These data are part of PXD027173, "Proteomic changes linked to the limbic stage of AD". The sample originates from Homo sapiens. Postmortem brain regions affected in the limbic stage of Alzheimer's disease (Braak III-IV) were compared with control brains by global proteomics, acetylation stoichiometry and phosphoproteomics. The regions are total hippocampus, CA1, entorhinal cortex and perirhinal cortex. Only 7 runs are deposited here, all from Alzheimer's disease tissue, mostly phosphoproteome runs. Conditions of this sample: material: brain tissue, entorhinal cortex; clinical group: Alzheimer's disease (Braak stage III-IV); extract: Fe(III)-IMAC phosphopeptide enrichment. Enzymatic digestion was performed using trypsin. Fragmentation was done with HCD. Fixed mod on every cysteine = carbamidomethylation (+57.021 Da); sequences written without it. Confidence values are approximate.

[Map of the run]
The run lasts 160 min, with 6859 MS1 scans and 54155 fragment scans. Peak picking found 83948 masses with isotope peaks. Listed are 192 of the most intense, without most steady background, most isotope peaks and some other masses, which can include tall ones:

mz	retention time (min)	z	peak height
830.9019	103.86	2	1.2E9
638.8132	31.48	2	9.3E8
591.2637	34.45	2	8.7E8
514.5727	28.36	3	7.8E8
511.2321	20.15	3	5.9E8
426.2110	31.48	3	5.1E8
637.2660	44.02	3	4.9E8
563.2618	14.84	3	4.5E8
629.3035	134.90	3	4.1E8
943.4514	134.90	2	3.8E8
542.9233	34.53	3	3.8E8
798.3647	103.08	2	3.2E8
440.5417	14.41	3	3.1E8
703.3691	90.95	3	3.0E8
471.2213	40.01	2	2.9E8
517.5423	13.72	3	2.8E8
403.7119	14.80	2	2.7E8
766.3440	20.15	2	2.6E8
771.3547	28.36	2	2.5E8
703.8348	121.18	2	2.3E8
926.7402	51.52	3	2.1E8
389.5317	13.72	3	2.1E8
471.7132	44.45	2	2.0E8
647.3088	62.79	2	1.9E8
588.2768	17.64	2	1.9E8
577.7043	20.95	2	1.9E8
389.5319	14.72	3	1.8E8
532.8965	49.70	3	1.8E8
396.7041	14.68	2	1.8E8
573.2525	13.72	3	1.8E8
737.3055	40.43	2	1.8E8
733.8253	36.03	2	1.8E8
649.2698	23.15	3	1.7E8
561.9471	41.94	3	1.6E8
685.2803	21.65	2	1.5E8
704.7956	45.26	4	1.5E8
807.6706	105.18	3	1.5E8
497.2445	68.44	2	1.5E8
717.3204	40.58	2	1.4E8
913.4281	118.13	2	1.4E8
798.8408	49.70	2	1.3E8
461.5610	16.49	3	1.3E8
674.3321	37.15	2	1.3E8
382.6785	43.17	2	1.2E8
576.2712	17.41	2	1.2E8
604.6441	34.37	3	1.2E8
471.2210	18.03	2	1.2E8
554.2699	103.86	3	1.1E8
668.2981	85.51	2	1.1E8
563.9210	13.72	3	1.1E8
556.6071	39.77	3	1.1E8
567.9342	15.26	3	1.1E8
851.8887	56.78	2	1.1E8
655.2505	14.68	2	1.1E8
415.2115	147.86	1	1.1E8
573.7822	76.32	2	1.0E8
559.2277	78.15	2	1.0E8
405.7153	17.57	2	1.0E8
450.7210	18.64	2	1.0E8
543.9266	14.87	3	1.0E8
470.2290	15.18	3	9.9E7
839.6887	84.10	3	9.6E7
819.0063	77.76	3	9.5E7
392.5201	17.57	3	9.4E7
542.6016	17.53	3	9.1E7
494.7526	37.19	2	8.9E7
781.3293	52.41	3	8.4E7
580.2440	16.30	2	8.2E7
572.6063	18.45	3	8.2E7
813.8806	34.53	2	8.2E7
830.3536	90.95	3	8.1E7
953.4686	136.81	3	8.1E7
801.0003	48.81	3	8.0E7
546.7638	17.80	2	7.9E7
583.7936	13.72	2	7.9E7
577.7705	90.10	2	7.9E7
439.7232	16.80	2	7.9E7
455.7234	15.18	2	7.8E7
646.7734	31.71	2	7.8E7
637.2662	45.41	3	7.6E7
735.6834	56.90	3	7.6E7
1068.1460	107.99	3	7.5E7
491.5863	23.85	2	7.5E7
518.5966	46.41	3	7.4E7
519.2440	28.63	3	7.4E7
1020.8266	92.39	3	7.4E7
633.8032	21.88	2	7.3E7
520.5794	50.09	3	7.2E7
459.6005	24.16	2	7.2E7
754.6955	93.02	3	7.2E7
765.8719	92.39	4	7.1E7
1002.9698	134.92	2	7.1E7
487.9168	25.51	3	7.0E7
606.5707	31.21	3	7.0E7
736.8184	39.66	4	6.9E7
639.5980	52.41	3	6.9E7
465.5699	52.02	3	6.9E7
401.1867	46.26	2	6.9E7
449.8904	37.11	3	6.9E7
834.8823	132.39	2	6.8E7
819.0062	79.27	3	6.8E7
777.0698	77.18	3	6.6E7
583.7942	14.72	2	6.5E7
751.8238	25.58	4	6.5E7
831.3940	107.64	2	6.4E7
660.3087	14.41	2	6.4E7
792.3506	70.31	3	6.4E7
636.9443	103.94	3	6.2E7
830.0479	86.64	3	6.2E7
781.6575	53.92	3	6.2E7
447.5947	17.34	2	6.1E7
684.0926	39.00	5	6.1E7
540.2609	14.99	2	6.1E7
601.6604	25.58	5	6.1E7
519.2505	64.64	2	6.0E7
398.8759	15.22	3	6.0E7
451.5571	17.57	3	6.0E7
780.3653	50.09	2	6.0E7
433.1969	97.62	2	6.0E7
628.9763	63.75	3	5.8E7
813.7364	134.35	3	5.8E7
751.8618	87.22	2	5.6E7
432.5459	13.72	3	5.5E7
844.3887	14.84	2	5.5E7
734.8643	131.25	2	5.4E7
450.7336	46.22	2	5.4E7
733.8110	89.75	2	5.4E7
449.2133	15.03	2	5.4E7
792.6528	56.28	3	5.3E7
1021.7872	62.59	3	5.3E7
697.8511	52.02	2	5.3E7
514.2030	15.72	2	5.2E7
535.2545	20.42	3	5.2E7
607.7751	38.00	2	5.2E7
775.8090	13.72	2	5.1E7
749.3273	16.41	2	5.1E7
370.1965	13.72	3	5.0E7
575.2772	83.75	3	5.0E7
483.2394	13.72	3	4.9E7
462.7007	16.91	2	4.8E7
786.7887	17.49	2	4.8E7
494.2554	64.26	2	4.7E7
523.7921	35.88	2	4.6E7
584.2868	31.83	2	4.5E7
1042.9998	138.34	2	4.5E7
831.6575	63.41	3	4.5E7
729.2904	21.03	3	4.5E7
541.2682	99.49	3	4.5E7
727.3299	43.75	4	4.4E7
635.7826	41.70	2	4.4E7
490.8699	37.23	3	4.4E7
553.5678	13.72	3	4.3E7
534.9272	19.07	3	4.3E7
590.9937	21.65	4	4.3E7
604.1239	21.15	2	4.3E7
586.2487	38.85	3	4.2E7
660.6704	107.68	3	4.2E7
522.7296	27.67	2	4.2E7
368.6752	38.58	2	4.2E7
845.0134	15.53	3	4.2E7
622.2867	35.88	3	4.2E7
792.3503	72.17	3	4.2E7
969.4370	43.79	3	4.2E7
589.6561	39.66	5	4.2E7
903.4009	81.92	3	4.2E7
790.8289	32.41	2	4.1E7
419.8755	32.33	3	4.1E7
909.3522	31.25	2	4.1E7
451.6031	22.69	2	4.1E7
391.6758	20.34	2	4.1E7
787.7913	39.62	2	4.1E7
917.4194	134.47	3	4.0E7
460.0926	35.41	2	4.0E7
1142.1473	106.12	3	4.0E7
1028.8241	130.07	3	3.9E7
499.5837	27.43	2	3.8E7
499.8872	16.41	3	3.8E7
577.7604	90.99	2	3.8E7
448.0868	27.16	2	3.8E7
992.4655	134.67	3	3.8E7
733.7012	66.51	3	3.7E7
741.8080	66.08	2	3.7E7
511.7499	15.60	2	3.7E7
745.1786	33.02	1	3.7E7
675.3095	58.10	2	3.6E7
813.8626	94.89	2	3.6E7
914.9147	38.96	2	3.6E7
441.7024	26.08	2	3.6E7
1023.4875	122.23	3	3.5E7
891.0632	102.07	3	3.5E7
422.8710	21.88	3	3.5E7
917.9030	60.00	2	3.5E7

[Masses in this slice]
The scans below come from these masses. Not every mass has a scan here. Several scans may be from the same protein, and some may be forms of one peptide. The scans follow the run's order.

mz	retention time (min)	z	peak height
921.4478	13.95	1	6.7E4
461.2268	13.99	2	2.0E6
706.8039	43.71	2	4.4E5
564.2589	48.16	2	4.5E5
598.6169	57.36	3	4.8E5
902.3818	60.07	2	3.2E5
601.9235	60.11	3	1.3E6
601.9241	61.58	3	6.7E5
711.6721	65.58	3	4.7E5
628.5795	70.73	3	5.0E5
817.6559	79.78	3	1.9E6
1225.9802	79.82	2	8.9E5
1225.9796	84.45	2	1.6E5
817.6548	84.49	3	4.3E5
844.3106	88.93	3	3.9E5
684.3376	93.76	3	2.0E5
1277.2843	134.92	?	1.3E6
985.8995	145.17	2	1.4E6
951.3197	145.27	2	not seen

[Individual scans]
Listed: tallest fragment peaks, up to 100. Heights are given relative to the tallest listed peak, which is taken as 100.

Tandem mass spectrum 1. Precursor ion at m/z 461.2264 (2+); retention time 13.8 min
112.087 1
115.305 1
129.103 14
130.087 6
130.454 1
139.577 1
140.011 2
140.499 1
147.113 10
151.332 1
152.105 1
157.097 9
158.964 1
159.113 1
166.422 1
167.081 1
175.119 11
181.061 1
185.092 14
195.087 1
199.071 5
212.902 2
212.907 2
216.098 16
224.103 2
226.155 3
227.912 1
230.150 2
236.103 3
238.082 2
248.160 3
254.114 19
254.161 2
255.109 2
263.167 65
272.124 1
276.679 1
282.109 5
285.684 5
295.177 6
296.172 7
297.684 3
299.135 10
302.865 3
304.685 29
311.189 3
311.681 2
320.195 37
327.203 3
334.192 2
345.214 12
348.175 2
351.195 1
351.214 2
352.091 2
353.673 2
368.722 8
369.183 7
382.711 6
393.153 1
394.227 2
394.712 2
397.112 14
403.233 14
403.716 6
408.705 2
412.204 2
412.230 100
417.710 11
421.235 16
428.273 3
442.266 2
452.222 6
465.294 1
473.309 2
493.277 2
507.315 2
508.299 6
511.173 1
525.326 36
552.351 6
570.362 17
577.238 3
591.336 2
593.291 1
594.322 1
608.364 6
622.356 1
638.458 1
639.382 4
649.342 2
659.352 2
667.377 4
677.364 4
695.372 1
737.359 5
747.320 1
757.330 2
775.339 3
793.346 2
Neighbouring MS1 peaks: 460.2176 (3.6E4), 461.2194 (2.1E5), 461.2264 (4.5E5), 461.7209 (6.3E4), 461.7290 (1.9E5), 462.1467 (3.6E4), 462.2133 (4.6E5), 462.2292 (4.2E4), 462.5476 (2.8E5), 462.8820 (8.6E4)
Best hit: SPS[Phospho]PKPTK (very strong, 99%)
Protein: RNA-binding protein with serine-rich domain 1 (RNPS1, Q15287)
Assigned peaks: y1 (147.113), y2 (248.160), y3 (345.214), y4 (473.309), y5 (570.362), y5^2+ (285.684), y6 (737.359), y6^2+ (369.183), y7^2+ (417.710), b2 (185.092), b3 (352.091), b5 (577.238), b7 (775.339), y1-H2O (129.103), y1-NH3 (130.087), y2-H2O (230.150), y3-H2O (327.203), y5-H2O (552.351), y5-H2O^2+ (276.679), y6-H3PO4 (639.382), y6-H3PO4^2+ (320.195), y7-H3PO4^2+ (368.722), y7-H2O^2+ (408.705), b2-H2O (167.081), b3-H3PO4 (254.114), b7-H3PO4 (677.364), b7-H2O (757.330), a2 (157.097), prec-H2O^2+ (452.222), internal PK (226.155), internal S[Phospho]PK (393.153)

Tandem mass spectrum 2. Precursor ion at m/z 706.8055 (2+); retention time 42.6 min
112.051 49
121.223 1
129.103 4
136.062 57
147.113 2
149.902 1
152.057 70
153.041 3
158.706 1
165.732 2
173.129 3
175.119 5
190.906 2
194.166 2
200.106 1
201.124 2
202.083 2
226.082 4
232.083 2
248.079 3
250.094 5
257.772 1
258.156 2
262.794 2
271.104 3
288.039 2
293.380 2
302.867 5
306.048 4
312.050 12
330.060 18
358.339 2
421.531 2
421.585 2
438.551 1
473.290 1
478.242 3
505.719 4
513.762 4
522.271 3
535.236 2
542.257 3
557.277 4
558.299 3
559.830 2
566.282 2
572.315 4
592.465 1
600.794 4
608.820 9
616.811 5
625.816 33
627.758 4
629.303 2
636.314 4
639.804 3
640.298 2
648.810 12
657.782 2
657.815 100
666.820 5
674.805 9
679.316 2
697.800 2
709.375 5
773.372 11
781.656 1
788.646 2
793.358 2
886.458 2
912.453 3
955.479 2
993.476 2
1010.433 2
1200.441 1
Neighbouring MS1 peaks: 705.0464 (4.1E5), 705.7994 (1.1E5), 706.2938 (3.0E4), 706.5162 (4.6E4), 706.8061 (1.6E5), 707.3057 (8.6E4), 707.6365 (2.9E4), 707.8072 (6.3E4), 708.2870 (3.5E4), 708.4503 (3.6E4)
Best hit: GGSSAS[Phospho]LHNSLM[Oxidation]R (very strong, 99%)
Protein: Sodium/potassium/calcium exchanger 2 (SLC24A2, Q9UI40)
Assigned peaks: y1 (175.119), y4 (522.271), y5 (636.314), y6 (773.372), y7 (886.458), b3 (202.083), y2-CH4SO (258.156), y5-CH4SO (572.315), y6-CH4SO (709.375), y8-H3PO4 (955.479), y8-H3PO4^2+ (478.242), y9-H3PO4^2+ (513.762), y10-H3PO4^2+ (557.277), y11-H3PO4^2+ (600.794), y12-H3PO4^2+ (629.303), b4-H2O (271.104), b7-H3PO4 (542.257), b8-H3PO4 (679.316), b9-H3PO4 (793.358), b11-H3PO4 (993.476), prec-H3PO4^2+ (657.815), prec-CH4SO^2+ (674.805), prec-H2O^2+ (697.800)

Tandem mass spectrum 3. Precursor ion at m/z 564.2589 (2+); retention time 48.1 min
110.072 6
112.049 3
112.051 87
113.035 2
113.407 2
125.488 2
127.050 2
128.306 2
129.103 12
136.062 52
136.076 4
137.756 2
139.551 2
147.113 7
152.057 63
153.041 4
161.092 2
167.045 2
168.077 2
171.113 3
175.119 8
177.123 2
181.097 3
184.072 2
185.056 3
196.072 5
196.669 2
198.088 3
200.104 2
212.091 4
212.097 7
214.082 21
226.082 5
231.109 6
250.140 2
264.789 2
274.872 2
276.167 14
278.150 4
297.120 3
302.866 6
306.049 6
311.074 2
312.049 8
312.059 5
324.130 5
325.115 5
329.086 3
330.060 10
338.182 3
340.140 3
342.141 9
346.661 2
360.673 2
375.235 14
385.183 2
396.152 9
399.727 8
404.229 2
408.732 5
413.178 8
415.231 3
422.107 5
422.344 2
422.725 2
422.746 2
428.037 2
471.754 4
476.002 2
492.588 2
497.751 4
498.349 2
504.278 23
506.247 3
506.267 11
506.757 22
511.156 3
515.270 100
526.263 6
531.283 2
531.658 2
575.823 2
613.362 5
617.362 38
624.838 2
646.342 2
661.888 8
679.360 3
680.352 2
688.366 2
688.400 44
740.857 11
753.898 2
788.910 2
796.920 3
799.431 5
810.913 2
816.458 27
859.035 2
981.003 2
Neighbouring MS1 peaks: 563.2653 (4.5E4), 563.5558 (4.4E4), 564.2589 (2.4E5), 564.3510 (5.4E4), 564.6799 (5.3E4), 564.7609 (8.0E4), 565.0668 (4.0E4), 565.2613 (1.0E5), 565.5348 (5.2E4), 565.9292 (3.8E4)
Best hit: SGS[Phospho]QALEVTR (moderate, 65%) / S[Phospho]GSQALEVTR (very weak, 30%)
Protein: Disheveled-associated activator of morphogenesis 2 (DAAM2, Q86T65)
Assigned peaks, taking the likeliest candidate: y1 (175.119), y2 (276.167), y3 (375.235), y4 (504.278), y5 (617.362), y6 (688.400), y7 (816.458), y7^2+ (408.732), b3 (312.059), b5 (511.156), y7-NH3 (799.431), y7-H2O^2+ (399.727), y9-H3PO4^2+ (471.754), b2-H2O (127.050), b3-H3PO4 (214.082), b4-H3PO4 (342.141), b4-H2O (422.107), b5-H3PO4 (413.178), b6-H3PO4 (526.263), prec-H3PO4^2+ (515.270), internal QA (200.104)

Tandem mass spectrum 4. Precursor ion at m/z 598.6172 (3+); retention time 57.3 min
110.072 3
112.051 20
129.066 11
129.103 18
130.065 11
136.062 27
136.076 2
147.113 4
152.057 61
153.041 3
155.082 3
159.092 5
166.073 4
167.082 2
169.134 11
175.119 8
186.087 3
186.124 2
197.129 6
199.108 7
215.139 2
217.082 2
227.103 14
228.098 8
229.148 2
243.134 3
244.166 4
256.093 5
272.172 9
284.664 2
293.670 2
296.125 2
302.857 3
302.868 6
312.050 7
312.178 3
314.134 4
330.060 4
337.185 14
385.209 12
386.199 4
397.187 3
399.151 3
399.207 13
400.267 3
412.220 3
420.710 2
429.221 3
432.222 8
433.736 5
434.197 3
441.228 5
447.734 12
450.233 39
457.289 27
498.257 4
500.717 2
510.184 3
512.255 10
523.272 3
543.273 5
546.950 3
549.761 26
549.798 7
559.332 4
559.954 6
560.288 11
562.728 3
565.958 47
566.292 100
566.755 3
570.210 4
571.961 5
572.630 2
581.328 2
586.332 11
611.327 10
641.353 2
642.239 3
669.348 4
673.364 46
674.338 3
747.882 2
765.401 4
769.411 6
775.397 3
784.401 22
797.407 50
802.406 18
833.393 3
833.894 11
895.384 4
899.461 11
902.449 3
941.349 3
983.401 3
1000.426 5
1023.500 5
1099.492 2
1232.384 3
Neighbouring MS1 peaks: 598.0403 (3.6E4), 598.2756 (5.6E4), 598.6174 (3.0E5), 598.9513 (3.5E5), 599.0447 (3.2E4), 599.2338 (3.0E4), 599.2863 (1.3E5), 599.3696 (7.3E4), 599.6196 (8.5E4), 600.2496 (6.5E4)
Best hit: GAGSRLS[Phospho]WPESEGKPR (very strong, 98%)
Protein: Arf-GAP with GTPase, ANK repeat and PH domain-containing protein 2 (AGAP2, Q99490)
Assigned peaks: y1 (175.119), y2 (272.172), y3 (400.267), y4 (457.289), y4^2+ (229.148), y5 (586.332), y5^2+ (293.670), y6 (673.364), y6^2+ (337.185), y7 (802.406), y8 (899.461), y8^2+ (450.233), y9^2+ (543.273), y14^2+ (833.393), b2 (129.066), b3 (186.087), b5 (429.221), b8 (895.384), y5-H2O^2+ (284.664), y7-H2O (784.401), y8-H2O^2+ (441.228), b7-H3PO4 (611.327), b8-H3PO4 (797.407), b8-H3PO4^2+ (399.207), b9-H3PO4^2+ (447.734), b10-H3PO4 (1023.500), b10-H3PO4^2+ (512.255), prec-H3PO4^3+ (565.958), internal GK (186.124), internal PE-CO (199.108), internal ES (217.082), internal PE (227.103), internal PES-H2O (296.125), internal PES (314.134), internal EGKP (412.220), imm. W (159.092)

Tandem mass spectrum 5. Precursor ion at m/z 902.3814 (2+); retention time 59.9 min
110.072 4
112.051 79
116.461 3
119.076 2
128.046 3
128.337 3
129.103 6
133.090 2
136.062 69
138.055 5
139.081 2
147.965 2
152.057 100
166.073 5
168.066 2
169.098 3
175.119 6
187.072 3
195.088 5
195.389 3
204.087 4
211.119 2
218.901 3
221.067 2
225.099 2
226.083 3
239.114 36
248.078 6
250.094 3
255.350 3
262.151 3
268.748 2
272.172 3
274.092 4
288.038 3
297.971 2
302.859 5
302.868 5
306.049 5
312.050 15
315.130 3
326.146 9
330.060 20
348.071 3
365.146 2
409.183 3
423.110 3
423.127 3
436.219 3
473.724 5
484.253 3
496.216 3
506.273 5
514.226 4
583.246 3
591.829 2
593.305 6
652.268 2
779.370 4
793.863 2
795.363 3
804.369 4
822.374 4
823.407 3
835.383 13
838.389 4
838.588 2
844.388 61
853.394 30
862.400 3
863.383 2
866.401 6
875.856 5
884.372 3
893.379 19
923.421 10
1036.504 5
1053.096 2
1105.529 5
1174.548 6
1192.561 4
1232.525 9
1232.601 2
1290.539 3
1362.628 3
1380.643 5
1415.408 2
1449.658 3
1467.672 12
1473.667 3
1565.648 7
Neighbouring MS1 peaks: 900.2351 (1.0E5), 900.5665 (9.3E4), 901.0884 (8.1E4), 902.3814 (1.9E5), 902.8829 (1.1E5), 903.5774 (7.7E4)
Best hit: THSTSSS[Phospho]LGSGESPFSR (strong, 90%) / THSTSS[Phospho]SLGSGESPFSR (very weak, 10%)
Protein: Protein NDRG3 (NDRG3, Q9UGV2)
Assigned peaks, taking the likeliest candidate: y1 (175.119), y2 (262.151), y4 (506.273), y5 (593.305), y7 (779.370), y8 (866.401), y9 (923.421), y10 (1036.504), y12 (1290.539), y15 (1565.648), b2 (239.114), b3 (326.146), b5 (514.226), y11-H3PO4 (1105.529), y12-H3PO4 (1192.561), y14-H3PO4 (1380.643), y15-H3PO4 (1467.672), b4-H2O (409.183), b5-H2O (496.216), b6-H2O (583.246), a2 (211.119), prec-H3PO4^2+ (853.394), prec-H2O^2+ (893.379), imm. H (110.072)

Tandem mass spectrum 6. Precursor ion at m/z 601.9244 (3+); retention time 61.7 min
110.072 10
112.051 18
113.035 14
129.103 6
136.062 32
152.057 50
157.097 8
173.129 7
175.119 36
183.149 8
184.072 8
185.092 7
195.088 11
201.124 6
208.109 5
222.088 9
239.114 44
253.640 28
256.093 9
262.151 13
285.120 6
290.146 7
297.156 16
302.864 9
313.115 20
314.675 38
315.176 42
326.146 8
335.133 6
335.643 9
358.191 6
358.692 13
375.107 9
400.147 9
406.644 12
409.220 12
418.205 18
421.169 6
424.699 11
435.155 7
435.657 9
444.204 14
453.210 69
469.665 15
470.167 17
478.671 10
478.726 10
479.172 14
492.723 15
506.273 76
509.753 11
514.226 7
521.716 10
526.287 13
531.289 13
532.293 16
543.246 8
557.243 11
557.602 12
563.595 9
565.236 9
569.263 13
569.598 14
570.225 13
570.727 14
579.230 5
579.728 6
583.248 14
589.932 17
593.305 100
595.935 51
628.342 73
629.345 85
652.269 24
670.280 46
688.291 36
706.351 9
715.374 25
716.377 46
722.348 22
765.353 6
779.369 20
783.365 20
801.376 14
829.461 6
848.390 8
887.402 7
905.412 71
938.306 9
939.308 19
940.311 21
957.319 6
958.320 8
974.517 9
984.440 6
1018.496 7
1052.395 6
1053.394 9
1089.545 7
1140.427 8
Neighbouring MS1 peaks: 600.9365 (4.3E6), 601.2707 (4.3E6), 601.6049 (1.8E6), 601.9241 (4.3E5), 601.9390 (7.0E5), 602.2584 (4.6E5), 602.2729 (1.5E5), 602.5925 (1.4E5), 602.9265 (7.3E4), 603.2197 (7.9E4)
The same neutral mass as scan 5, at another charge, but 2 min later. A modification may sit on another residue here, which would move the fragments between the two sites. The peaks in common include scan 5's b2, b3, b5, y1, y2, y4, y5 and y7.
Best hit: THSTSSSLGS[Phospho]GESPFSR (very strong, 99%)
Protein: Protein NDRG3 (NDRG3, Q9UGV2)
Assigned peaks: y1 (175.119), y2 (262.151), y3 (409.220), y4 (506.273), y4^2+ (253.640), y5 (593.305), y5^2+ (297.156), y6 (722.348), y7 (779.369), b2 (239.114), b3 (326.146), b5 (514.226), b7 (688.291), b8 (801.376), y8-H3PO4 (848.390), y8-H3PO4^2+ (424.699), y9-H3PO4 (905.412), y9-H3PO4^2+ (453.210), y10-H3PO4 (1018.496), y10-H3PO4^2+ (509.753), b6-H2O (583.248), b7-H2O (670.280), b7-H2O^2+ (335.643), b8-H2O (783.365), b11-H3PO4 (984.440), b11-H3PO4^2+ (492.723), b12-H3PO4^2+ (557.243), prec-H3PO4^3+ (569.263), internal SP-CO (157.097), internal SL-CO (173.129), internal SP (185.092), internal SL (201.124), imm. H (110.072), prec-H3PO4^3+ 13C (569.598)

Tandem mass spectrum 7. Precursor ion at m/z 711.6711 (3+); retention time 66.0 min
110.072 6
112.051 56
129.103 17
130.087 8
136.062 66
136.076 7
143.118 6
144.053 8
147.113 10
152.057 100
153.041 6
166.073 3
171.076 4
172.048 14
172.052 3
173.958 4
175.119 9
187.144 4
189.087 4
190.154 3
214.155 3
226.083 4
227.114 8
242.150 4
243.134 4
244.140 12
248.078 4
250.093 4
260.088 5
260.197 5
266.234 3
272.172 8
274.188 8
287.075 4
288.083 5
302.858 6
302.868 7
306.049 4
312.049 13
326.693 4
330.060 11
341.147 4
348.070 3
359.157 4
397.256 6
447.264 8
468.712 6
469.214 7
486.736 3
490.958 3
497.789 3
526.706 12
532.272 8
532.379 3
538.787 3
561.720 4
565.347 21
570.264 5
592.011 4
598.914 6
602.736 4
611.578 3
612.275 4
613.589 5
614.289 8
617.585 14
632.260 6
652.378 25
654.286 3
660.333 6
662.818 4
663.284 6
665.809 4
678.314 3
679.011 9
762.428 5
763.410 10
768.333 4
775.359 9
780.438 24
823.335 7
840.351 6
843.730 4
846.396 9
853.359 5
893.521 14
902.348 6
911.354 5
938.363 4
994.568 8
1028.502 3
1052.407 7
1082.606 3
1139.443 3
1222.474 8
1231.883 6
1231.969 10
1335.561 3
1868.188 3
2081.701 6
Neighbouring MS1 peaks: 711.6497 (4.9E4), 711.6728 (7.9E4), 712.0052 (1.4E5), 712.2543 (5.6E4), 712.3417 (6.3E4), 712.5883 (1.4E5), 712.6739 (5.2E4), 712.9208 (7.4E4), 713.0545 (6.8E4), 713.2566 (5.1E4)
Best hit: unknown

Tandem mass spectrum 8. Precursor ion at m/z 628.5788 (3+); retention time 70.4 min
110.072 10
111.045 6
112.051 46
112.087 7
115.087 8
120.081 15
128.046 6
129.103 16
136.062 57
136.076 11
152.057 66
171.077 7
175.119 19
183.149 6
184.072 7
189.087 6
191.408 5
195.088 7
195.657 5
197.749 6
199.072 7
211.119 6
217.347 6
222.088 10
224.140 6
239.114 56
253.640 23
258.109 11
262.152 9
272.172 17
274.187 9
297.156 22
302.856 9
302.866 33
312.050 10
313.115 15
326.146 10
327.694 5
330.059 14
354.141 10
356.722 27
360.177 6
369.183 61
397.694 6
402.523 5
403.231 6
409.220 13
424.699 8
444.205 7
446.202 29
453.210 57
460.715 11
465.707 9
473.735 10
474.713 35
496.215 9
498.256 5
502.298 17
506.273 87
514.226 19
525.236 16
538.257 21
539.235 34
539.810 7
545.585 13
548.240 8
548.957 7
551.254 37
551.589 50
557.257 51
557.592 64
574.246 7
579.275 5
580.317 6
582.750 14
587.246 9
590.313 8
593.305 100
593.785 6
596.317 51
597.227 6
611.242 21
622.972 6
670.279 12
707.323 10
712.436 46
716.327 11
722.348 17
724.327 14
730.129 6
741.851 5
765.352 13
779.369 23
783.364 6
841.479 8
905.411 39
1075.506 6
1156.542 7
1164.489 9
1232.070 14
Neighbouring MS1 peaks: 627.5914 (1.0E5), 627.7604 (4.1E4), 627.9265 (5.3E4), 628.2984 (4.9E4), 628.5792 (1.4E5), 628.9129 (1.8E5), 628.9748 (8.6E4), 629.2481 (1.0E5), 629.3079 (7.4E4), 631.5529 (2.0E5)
Compared with scan 6, the neutral mass is about 79.96 Da heavier. Shared peaks include scan 6's y2, y3, y4, y4^2+, y5, y5^2+, y6 and y7.
Best hit: THSTSS[Phospho]SLGS[Phospho]GESPFSR (weak, 60%) / THSTSSS[Phospho]LGS[Phospho]GESPFSR (very weak, 30%)
Protein: Protein NDRG3 (NDRG3, Q9UGV2)
Assigned peaks, taking the likeliest candidate: y1 (175.119), y2 (262.152), y3 (409.220), y4 (506.273), y4^2+ (253.640), y5 (593.305), y5^2+ (297.156), y6 (722.348), y7 (779.369), b2 (239.114), b3 (326.146), b5 (514.226), y8-H3PO4^2+ (424.699), y9-H3PO4 (905.411), y9-H3PO4^2+ (453.210), b5-H2O (496.215), b7-H3PO4 (670.279), b8-H3PO4 (783.364), b12-H3PO4^2+ (597.227), a2 (211.119), imm. H (110.072), imm. R-NH3 (112.087), imm. F (120.081)

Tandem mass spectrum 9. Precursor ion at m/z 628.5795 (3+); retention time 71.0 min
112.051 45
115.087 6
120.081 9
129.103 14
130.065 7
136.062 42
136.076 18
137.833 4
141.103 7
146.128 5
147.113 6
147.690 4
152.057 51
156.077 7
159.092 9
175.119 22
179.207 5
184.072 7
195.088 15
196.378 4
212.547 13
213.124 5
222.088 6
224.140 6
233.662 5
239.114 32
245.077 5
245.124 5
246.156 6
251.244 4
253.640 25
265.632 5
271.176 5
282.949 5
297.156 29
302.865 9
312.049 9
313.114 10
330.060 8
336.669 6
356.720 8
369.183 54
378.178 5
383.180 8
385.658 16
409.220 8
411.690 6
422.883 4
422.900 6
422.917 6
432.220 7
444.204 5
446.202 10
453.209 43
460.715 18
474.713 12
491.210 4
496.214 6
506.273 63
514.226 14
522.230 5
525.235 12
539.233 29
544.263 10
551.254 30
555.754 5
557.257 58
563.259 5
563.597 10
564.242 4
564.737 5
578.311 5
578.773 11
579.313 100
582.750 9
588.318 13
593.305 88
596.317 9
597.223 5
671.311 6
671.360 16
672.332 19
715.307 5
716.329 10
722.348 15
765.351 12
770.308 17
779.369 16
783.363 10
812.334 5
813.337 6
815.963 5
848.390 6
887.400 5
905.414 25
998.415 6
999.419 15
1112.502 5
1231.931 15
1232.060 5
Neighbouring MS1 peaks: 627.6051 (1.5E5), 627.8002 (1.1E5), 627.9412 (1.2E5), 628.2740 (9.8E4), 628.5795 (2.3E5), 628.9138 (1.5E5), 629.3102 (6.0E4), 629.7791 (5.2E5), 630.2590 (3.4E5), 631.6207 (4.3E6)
Best hit: THSTSS[Phospho]SLGS[Phospho]GESPFSR (weak, 50%) / THSTSSS[Phospho]LGS[Phospho]GESPFSR (weak, 40%)
Protein: Protein NDRG3 (NDRG3, Q9UGV2)
Assigned peaks, taking the likeliest candidate: y1 (175.119), y3 (409.220), y4 (506.273), y4^2+ (253.640), y5 (593.305), y5^2+ (297.156), y6 (722.348), y7 (779.369), b2 (239.114), b5 (514.226), y2-NH3 (245.124), y8-H3PO4 (848.390), y9-H3PO4 (905.414), y9-H3PO4^2+ (453.209), b5-H2O (496.214), b8-H3PO4 (783.363), b12-H3PO4^2+ (597.223), imm. F (120.081)

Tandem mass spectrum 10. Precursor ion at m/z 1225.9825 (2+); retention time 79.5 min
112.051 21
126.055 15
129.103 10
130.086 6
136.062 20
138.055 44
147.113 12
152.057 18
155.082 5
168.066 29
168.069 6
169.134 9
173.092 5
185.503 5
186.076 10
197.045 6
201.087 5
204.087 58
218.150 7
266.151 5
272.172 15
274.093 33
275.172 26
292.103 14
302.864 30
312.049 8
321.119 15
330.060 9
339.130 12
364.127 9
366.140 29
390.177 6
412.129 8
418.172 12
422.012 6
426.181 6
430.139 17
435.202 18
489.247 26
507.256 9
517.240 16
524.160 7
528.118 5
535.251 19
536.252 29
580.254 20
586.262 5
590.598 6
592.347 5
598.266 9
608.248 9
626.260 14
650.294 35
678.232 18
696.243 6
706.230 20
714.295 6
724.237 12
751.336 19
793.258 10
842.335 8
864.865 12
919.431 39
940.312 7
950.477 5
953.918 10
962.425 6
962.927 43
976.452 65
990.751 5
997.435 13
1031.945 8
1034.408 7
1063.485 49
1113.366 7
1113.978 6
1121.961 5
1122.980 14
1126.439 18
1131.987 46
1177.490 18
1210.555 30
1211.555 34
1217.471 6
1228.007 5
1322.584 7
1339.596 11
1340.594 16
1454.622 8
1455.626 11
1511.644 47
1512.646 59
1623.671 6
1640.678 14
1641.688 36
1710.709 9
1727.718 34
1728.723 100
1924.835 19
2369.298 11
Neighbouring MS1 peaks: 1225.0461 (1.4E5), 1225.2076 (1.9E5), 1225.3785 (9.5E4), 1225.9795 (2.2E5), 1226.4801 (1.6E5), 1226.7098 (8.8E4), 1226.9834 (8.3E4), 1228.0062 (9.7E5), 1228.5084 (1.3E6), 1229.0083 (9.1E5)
Best hit: EACS[Phospho]PVSEGDEFSGPATNTCGAK (very strong, 99%)
Protein: Solute carrier family 7 member 14 (SLC7A14, Q8TBB6)
Assigned peaks: y1 (147.113), y2 (218.150), y3 (275.172), y4 (435.202), y5 (536.252), y6 (650.294), y7 (751.336), y9 (919.431), y10 (976.452), y11 (1063.485), y12 (1210.555), y13 (1339.596), y14 (1454.622), y15 (1511.644), y16 (1640.678), y17 (1727.718), y19^2+ (962.425), b2 (201.087), b4 (528.118), b6 (724.237), b8 (940.312), y1-H2O (129.103), y1-NH3 (130.086), y4-NH3 (418.172), y16-NH3 (1623.671), y19-NH3^2+ (953.918), b4-H3PO4 (430.139), b6-H3PO4 (626.260), b6-H2O (706.230), b7-H2O (793.258), b8-H3PO4 (842.335), a2 (173.092), a6 (696.243), prec-NH3^2+ (1217.471), internal S[Phospho]PV (364.127), internal CS[Phospho]PV (524.160), y12 13C (1211.555), y13 13C (1340.594), y14 13C (1455.626), y15 13C (1512.646)

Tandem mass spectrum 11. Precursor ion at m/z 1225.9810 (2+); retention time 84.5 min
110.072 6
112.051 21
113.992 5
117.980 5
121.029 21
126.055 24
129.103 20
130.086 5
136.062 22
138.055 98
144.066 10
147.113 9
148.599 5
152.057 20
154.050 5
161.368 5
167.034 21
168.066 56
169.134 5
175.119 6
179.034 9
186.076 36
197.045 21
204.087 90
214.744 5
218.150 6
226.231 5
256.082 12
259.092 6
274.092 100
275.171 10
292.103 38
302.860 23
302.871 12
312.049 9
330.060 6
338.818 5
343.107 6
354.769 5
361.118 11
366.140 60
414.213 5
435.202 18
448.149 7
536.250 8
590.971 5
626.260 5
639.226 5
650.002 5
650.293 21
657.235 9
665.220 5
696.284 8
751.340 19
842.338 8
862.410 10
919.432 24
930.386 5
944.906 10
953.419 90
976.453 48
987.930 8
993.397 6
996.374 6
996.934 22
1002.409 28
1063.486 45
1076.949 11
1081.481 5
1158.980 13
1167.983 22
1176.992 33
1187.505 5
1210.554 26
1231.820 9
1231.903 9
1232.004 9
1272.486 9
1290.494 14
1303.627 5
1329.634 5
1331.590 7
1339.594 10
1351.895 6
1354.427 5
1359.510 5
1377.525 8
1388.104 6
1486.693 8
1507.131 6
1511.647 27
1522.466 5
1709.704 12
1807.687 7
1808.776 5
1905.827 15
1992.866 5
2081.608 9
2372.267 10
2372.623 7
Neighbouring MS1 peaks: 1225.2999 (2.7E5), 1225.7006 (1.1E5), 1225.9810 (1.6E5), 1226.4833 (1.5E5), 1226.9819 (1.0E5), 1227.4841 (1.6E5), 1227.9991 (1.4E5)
The same precursor as scan 10, but 5 min later. A modification may sit on another residue here, which would move the fragments between the two sites. Shared peaks include that scan's y6, y7, y9, y10, y11, y12, y13 and y15.
Best hit: EACSPVS[Phospho]EGDEFSGPATNTCGAK (very strong, 99%)
Protein: Solute carrier family 7 member 14 (SLC7A14, Q8TBB6)
Assigned peaks: y1 (147.113), y2 (218.150), y3 (275.171), y4 (435.202), y5 (536.250), y6 (650.293), y7 (751.340), y9 (919.432), y10 (976.453), y11 (1063.486), y12 (1210.554), y13 (1339.594), y15 (1511.647), y17 (1807.687), y19^2+ (1002.409), b3 (361.118), b4 (448.149), y1-H2O (129.103), y1-NH3 (130.086), y17-H3PO4 (1709.704), y18-H3PO4 (1808.776), y19-H3PO4 (1905.827), y19-H3PO4^2+ (953.419), y19-H2O^2+ (993.397), y20-H3PO4 (1992.866), y20-H3PO4^2+ (996.934), y21-H3PO4^2+ (1076.949), b3-H2O (343.107), b6-H2O (626.260), b8-H3PO4 (842.338), b12-H3PO4 (1290.494), b13-H3PO4 (1377.525), prec-H3PO4^2+ (1176.992), internal PVS[Phospho]EGD (665.220)

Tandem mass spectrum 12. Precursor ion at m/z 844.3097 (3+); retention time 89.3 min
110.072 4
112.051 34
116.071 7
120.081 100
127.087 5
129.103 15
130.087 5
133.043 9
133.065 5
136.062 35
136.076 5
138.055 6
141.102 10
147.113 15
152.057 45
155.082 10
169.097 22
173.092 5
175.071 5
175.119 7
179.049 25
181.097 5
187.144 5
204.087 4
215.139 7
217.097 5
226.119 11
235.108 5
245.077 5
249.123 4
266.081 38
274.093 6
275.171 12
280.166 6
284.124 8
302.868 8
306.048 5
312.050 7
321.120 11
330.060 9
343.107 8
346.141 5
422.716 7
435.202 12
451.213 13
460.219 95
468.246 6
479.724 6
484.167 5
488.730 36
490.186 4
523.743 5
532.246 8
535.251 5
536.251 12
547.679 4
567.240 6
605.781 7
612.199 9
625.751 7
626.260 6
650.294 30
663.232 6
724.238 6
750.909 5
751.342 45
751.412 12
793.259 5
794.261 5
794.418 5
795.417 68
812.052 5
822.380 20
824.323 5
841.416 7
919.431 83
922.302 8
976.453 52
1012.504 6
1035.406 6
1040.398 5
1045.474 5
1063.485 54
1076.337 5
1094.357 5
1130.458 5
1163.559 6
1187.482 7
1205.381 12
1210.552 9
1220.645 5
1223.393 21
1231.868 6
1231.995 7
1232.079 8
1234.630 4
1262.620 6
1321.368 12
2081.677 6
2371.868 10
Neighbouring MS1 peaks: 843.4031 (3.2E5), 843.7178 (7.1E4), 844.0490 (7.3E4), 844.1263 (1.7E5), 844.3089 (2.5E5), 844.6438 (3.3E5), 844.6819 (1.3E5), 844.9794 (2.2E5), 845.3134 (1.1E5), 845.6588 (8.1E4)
Compared with scan 10, this peptide measures about 79.96 Da heavier. The peaks in common include scan 10's y4, y5, y6, y7, y9, y10, y11 and y12.
Best hit: EACS[Phospho]PVS[Phospho]EGDEFSGPATNTCGAK (very strong, 99%)
Protein: Solute carrier family 7 member 14 (SLC7A14, Q8TBB6)
Assigned peaks: y1 (147.113), y3 (275.171), y4 (435.202), y5 (536.251), y6 (650.294), y7 (751.342), y8 (822.380), y9 (919.431), y9^2+ (460.219), y10 (976.453), y10^2+ (488.730), y11 (1063.485), y11^2+ (532.246), y12 (1210.552), y12^2+ (605.781), b6 (724.238), b11 (1321.368), y1-H2O (129.103), y1-NH3 (130.087), y9-H2O^2+ (451.213), y10-H2O^2+ (479.724), y11-H2O (1045.474), b3-H2O (343.107), b6-H3PO4 (626.260), b7-H3PO4 (793.259), b8-H3PO4 (922.302), b10-H3PO4 (1094.357), b11-H3PO4 (1223.393), a2 (173.092), internal GP-CO (127.087), internal PA-CO (141.102), internal GP (155.082), internal PA (169.097), internal FS-H2O (217.097), internal GPA (226.119), internal FS (235.108), internal DE (245.077), imm. F (120.081), imm. C(cam) (133.043)

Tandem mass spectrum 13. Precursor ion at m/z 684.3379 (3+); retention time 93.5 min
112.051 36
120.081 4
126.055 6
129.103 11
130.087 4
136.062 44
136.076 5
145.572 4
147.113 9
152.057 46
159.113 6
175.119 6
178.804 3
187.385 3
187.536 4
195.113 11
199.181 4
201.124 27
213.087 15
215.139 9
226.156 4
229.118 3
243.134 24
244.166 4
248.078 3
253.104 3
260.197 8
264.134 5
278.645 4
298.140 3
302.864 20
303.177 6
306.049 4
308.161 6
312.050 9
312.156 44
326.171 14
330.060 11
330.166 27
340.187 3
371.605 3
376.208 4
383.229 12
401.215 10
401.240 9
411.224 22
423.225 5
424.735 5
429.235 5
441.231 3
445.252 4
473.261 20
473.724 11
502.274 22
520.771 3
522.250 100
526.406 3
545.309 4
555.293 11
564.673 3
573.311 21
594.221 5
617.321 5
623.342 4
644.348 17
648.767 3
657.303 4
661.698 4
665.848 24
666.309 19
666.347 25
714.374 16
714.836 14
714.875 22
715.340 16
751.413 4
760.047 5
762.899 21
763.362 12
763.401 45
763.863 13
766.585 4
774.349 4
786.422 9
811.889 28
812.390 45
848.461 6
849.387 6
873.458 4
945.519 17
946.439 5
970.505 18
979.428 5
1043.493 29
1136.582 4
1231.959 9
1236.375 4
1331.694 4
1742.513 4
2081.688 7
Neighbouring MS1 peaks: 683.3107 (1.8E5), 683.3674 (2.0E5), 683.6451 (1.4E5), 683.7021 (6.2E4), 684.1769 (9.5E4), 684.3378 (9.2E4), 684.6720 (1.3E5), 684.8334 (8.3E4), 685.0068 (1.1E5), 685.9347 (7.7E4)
Best hit: LESVPPPPPS[Phospho]PSAAAAGAAGAR (very strong, 99%)
Protein: Arf-GAP with GTPase, ANK repeat and PH domain-containing protein 2 (AGAP2, Q99490)
Assigned peaks: y1 (175.119), y3 (303.177), y5 (445.252), y6 (502.274), y7 (573.311), y8 (644.348), y10 (786.422), y11 (873.458), y12 (970.505), y15^2+ (666.309), y16^2+ (714.836), y17^2+ (763.362), y18^2+ (811.889), b2 (243.134), b3 (330.166), b4 (429.235), b6 (623.342), y7-NH3^2+ (278.645), y14-H3PO4 (1136.582), y15-H3PO4^2+ (617.321), y15-H2O^2+ (657.303), y16-H3PO4^2+ (665.848), y17-H3PO4^2+ (714.374), y18-H3PO4^2+ (762.899), b3-H2O (312.156), b4-H2O (411.224), a2 (215.139), a4 (401.240), y16-H3PO4^2+ 13C (666.347), y17-H3PO4^2+ 13C (714.875), y16^2+ 13C (715.340), y17^2+ 13C (763.863), y18^2+ 13C (812.390)

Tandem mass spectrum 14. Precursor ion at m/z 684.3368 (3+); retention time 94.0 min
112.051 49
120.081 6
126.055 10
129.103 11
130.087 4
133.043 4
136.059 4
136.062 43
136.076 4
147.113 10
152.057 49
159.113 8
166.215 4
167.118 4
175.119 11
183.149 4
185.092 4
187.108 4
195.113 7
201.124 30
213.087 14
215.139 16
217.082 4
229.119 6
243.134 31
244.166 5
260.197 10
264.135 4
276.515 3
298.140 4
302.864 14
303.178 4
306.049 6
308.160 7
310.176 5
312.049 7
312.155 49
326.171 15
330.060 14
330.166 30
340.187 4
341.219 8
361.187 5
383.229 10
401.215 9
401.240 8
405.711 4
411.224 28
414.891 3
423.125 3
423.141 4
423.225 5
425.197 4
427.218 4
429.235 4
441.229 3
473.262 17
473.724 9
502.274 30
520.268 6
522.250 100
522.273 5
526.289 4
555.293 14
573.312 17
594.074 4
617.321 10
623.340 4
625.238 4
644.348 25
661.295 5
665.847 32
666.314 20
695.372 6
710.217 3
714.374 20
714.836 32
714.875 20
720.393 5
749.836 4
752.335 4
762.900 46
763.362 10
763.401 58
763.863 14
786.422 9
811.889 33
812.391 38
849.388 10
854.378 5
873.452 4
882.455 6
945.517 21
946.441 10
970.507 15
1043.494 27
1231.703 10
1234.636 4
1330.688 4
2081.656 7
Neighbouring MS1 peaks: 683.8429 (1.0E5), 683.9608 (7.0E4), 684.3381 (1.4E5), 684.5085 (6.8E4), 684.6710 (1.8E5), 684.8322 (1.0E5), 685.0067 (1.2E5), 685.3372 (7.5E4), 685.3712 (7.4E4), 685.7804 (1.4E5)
Same precursor as scan 13. Shared peaks include scan 13's y8, y10, y11, y12, y15^2+, y16^2+, y17^2+ and y18^2+.
Best hit: LESVPPPPPS[Phospho]PSAAAAGAAGAR (very strong, 99%)
Protein: Arf-GAP with GTPase, ANK repeat and PH domain-containing protein 2 (AGAP2, Q99490)
Assigned peaks: y1 (175.119), y3 (303.178), y6 (502.274), y7 (573.312), y8 (644.348), y10 (786.422), y11 (873.452), y12 (970.507), y15^2+ (666.314), y16^2+ (714.836), y17^2+ (763.362), y18^2+ (811.889), b2 (243.134), b3 (330.166), b4 (429.235), b5 (526.289), b6 (623.340), b7 (720.393), y13-H3PO4^2+ (520.268), y15-H3PO4^2+ (617.321), y16-H3PO4 (1330.688), y16-H3PO4^2+ (665.847), y17-H3PO4^2+ (714.374), y18-H3PO4^2+ (762.900), b3-H2O (312.155), b4-H2O (411.224), a2 (215.139), a4 (401.240), internal S[Phospho]PSA (423.125), y17-H3PO4^2+ 13C (714.875), y18-H3PO4^2+ 13C (763.401), y17^2+ 13C (763.863), y18^2+ 13C (812.391)

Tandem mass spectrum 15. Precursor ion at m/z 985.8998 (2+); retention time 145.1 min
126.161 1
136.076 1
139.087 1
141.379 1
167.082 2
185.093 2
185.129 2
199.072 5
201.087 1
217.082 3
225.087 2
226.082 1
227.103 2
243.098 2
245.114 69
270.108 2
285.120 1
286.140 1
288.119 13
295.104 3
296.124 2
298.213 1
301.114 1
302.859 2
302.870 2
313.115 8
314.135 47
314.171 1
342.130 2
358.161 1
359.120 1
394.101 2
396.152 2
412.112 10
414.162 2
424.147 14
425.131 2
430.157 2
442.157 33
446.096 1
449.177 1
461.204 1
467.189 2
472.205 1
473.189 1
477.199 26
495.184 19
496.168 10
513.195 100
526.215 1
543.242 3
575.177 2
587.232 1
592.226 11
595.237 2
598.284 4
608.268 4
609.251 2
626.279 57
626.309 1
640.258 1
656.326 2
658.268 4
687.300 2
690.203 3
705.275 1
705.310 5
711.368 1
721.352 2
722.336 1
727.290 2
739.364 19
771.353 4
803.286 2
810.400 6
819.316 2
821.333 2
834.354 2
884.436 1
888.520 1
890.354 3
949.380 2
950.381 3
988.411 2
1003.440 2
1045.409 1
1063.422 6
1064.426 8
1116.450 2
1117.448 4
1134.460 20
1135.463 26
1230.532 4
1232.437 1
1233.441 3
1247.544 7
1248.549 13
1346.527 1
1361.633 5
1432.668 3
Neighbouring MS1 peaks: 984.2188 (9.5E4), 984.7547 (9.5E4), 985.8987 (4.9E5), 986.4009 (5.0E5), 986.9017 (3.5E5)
Best hit: [Gln->pyro-Glu]-QNSEALIANDELDYS[Phospho]PE (very strong, 99%)
Protein: Solute carrier family 7 member 14 (SLC7A14, Q8TBB6)
Assigned peaks: y2 (245.114), y3 (412.112), y4 (575.177), y5 (690.203), y6 (803.286), y10 (1232.437), b2 (226.082), b3 (313.115), b4 (442.157), b5 (513.195), b6 (626.279), b7 (739.364), b8 (810.400), y2-H2O (227.103), y3-H3PO4 (314.135), y3-H2O (394.101), y4-H3PO4 (477.199), y5-H3PO4 (592.226), y6-H3PO4 (705.310), y7-H3PO4 (834.354), y8-H3PO4 (949.380), y9-H3PO4 (1063.422), y10-H3PO4 (1134.460), y11-H3PO4 (1247.544), b3-H2O (295.104), b4-H2O (424.147), b4-NH3 (425.131), b5-H2O (495.184), b5-NH3 (496.168), b6-H2O (608.268), b6-NH3 (609.251), b7-H2O (721.352), b7-NH3 (722.336), a3 (285.120), a4 (414.162), a6 (598.284), a7 (711.368), internal AL (185.129), internal SE-H2O (199.072), internal EA (201.087), internal SE (217.082), internal SEA-H2O (270.108), internal SEA (288.119), internal ALI (298.213), internal AND (301.114), internal EAL (314.171), internal DEL (358.161), internal NDE (359.120), internal ANDE (430.157), internal DYS[Phospho] (446.096), internal NDEL (472.205), internal DELD (473.189), imm. Y (136.076), y10-H3PO4 13C (1135.463)

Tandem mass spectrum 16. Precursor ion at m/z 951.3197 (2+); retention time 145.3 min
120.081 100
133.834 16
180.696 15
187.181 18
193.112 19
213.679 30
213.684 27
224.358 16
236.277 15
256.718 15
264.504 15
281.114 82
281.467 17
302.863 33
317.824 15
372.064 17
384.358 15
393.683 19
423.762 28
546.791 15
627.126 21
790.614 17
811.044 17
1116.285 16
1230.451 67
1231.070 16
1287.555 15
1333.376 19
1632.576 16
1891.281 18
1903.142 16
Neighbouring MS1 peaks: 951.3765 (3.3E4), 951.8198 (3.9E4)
Best hit: EESEES[Phospho]DDDMGFGLFD (very weak, 35%) / EES[Phospho]EESDDDMGFGLFD (very weak, 25%)
Protein: Large ribosomal subunit protein P2 (RPLP2, P05387) (or a close relative), if the peptide is right
Assigned peaks, taking the likeliest candidate: y2 (281.114), b9 (1116.285), imm. F (120.081)

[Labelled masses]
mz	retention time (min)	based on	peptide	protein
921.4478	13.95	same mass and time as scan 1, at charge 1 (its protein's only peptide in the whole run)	SPS[Phospho]PKPTK	RNPS1 (rests on one peptide)
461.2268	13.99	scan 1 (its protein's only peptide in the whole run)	SPS[Phospho]PKPTK	RNPS1 (rests on one peptide)
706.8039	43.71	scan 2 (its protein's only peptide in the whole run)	GGSSAS[Phospho]LHNSLM[Oxidation]R	SLC24A2 (rests on one peptide)
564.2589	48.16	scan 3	SGS[Phospho]QALEVTR (site uncertain)	DAAM2
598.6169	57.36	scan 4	GAGSRLS[Phospho]WPESEGKPR	AGAP2
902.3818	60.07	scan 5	THSTSSS[Phospho]LGSGESPFSR (site uncertain)	NDRG3
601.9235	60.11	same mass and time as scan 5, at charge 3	THSTSSS[Phospho]LGSGESPFSR (site uncertain)	NDRG3
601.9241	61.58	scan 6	THSTSSSLGS[Phospho]GESPFSR	NDRG3
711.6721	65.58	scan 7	no label	-
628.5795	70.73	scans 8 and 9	THSTSS[Phospho]SLGS[Phospho]GESPFSR (site uncertain)	NDRG3
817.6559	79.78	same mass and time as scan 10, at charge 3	EACS[Phospho]PVSEGDEFSGPATNTCGAK	SLC7A14
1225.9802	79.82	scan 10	EACS[Phospho]PVSEGDEFSGPATNTCGAK	SLC7A14
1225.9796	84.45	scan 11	EACSPVS[Phospho]EGDEFSGPATNTCGAK	SLC7A14
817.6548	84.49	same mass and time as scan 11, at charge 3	EACSPVS[Phospho]EGDEFSGPATNTCGAK	SLC7A14
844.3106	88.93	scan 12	EACS[Phospho]PVS[Phospho]EGDEFSGPATNTCGAK	SLC7A14
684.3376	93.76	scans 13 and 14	LESVPPPPPS[Phospho]PSAAAAGAAGAR	AGAP2
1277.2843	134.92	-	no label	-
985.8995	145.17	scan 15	[Gln->pyro-Glu]-QNSEALIANDELDYS[Phospho]PE	SLC7A14
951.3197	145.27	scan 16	EESEES[Phospho]DDDMGFGLFD (only a guess)	RPLP2 (or a close relative), if the peptide is right

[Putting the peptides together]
- Scans 4, 13 and 14: 2 peptides of Arf-GAP with GTPase, ANK repeat and PH domain-containing protein 2 (AGAP2, Q99490). These scans cover residues 24-45 and 205-220 of its 1192 residues.
- Scans 10, 11, 12 and 15: 2 peptides of Solute carrier family 7 member 14 (SLC7A14, Q8TBB6). These scans cover residues 462-484 and 755-771 of its 771 residues.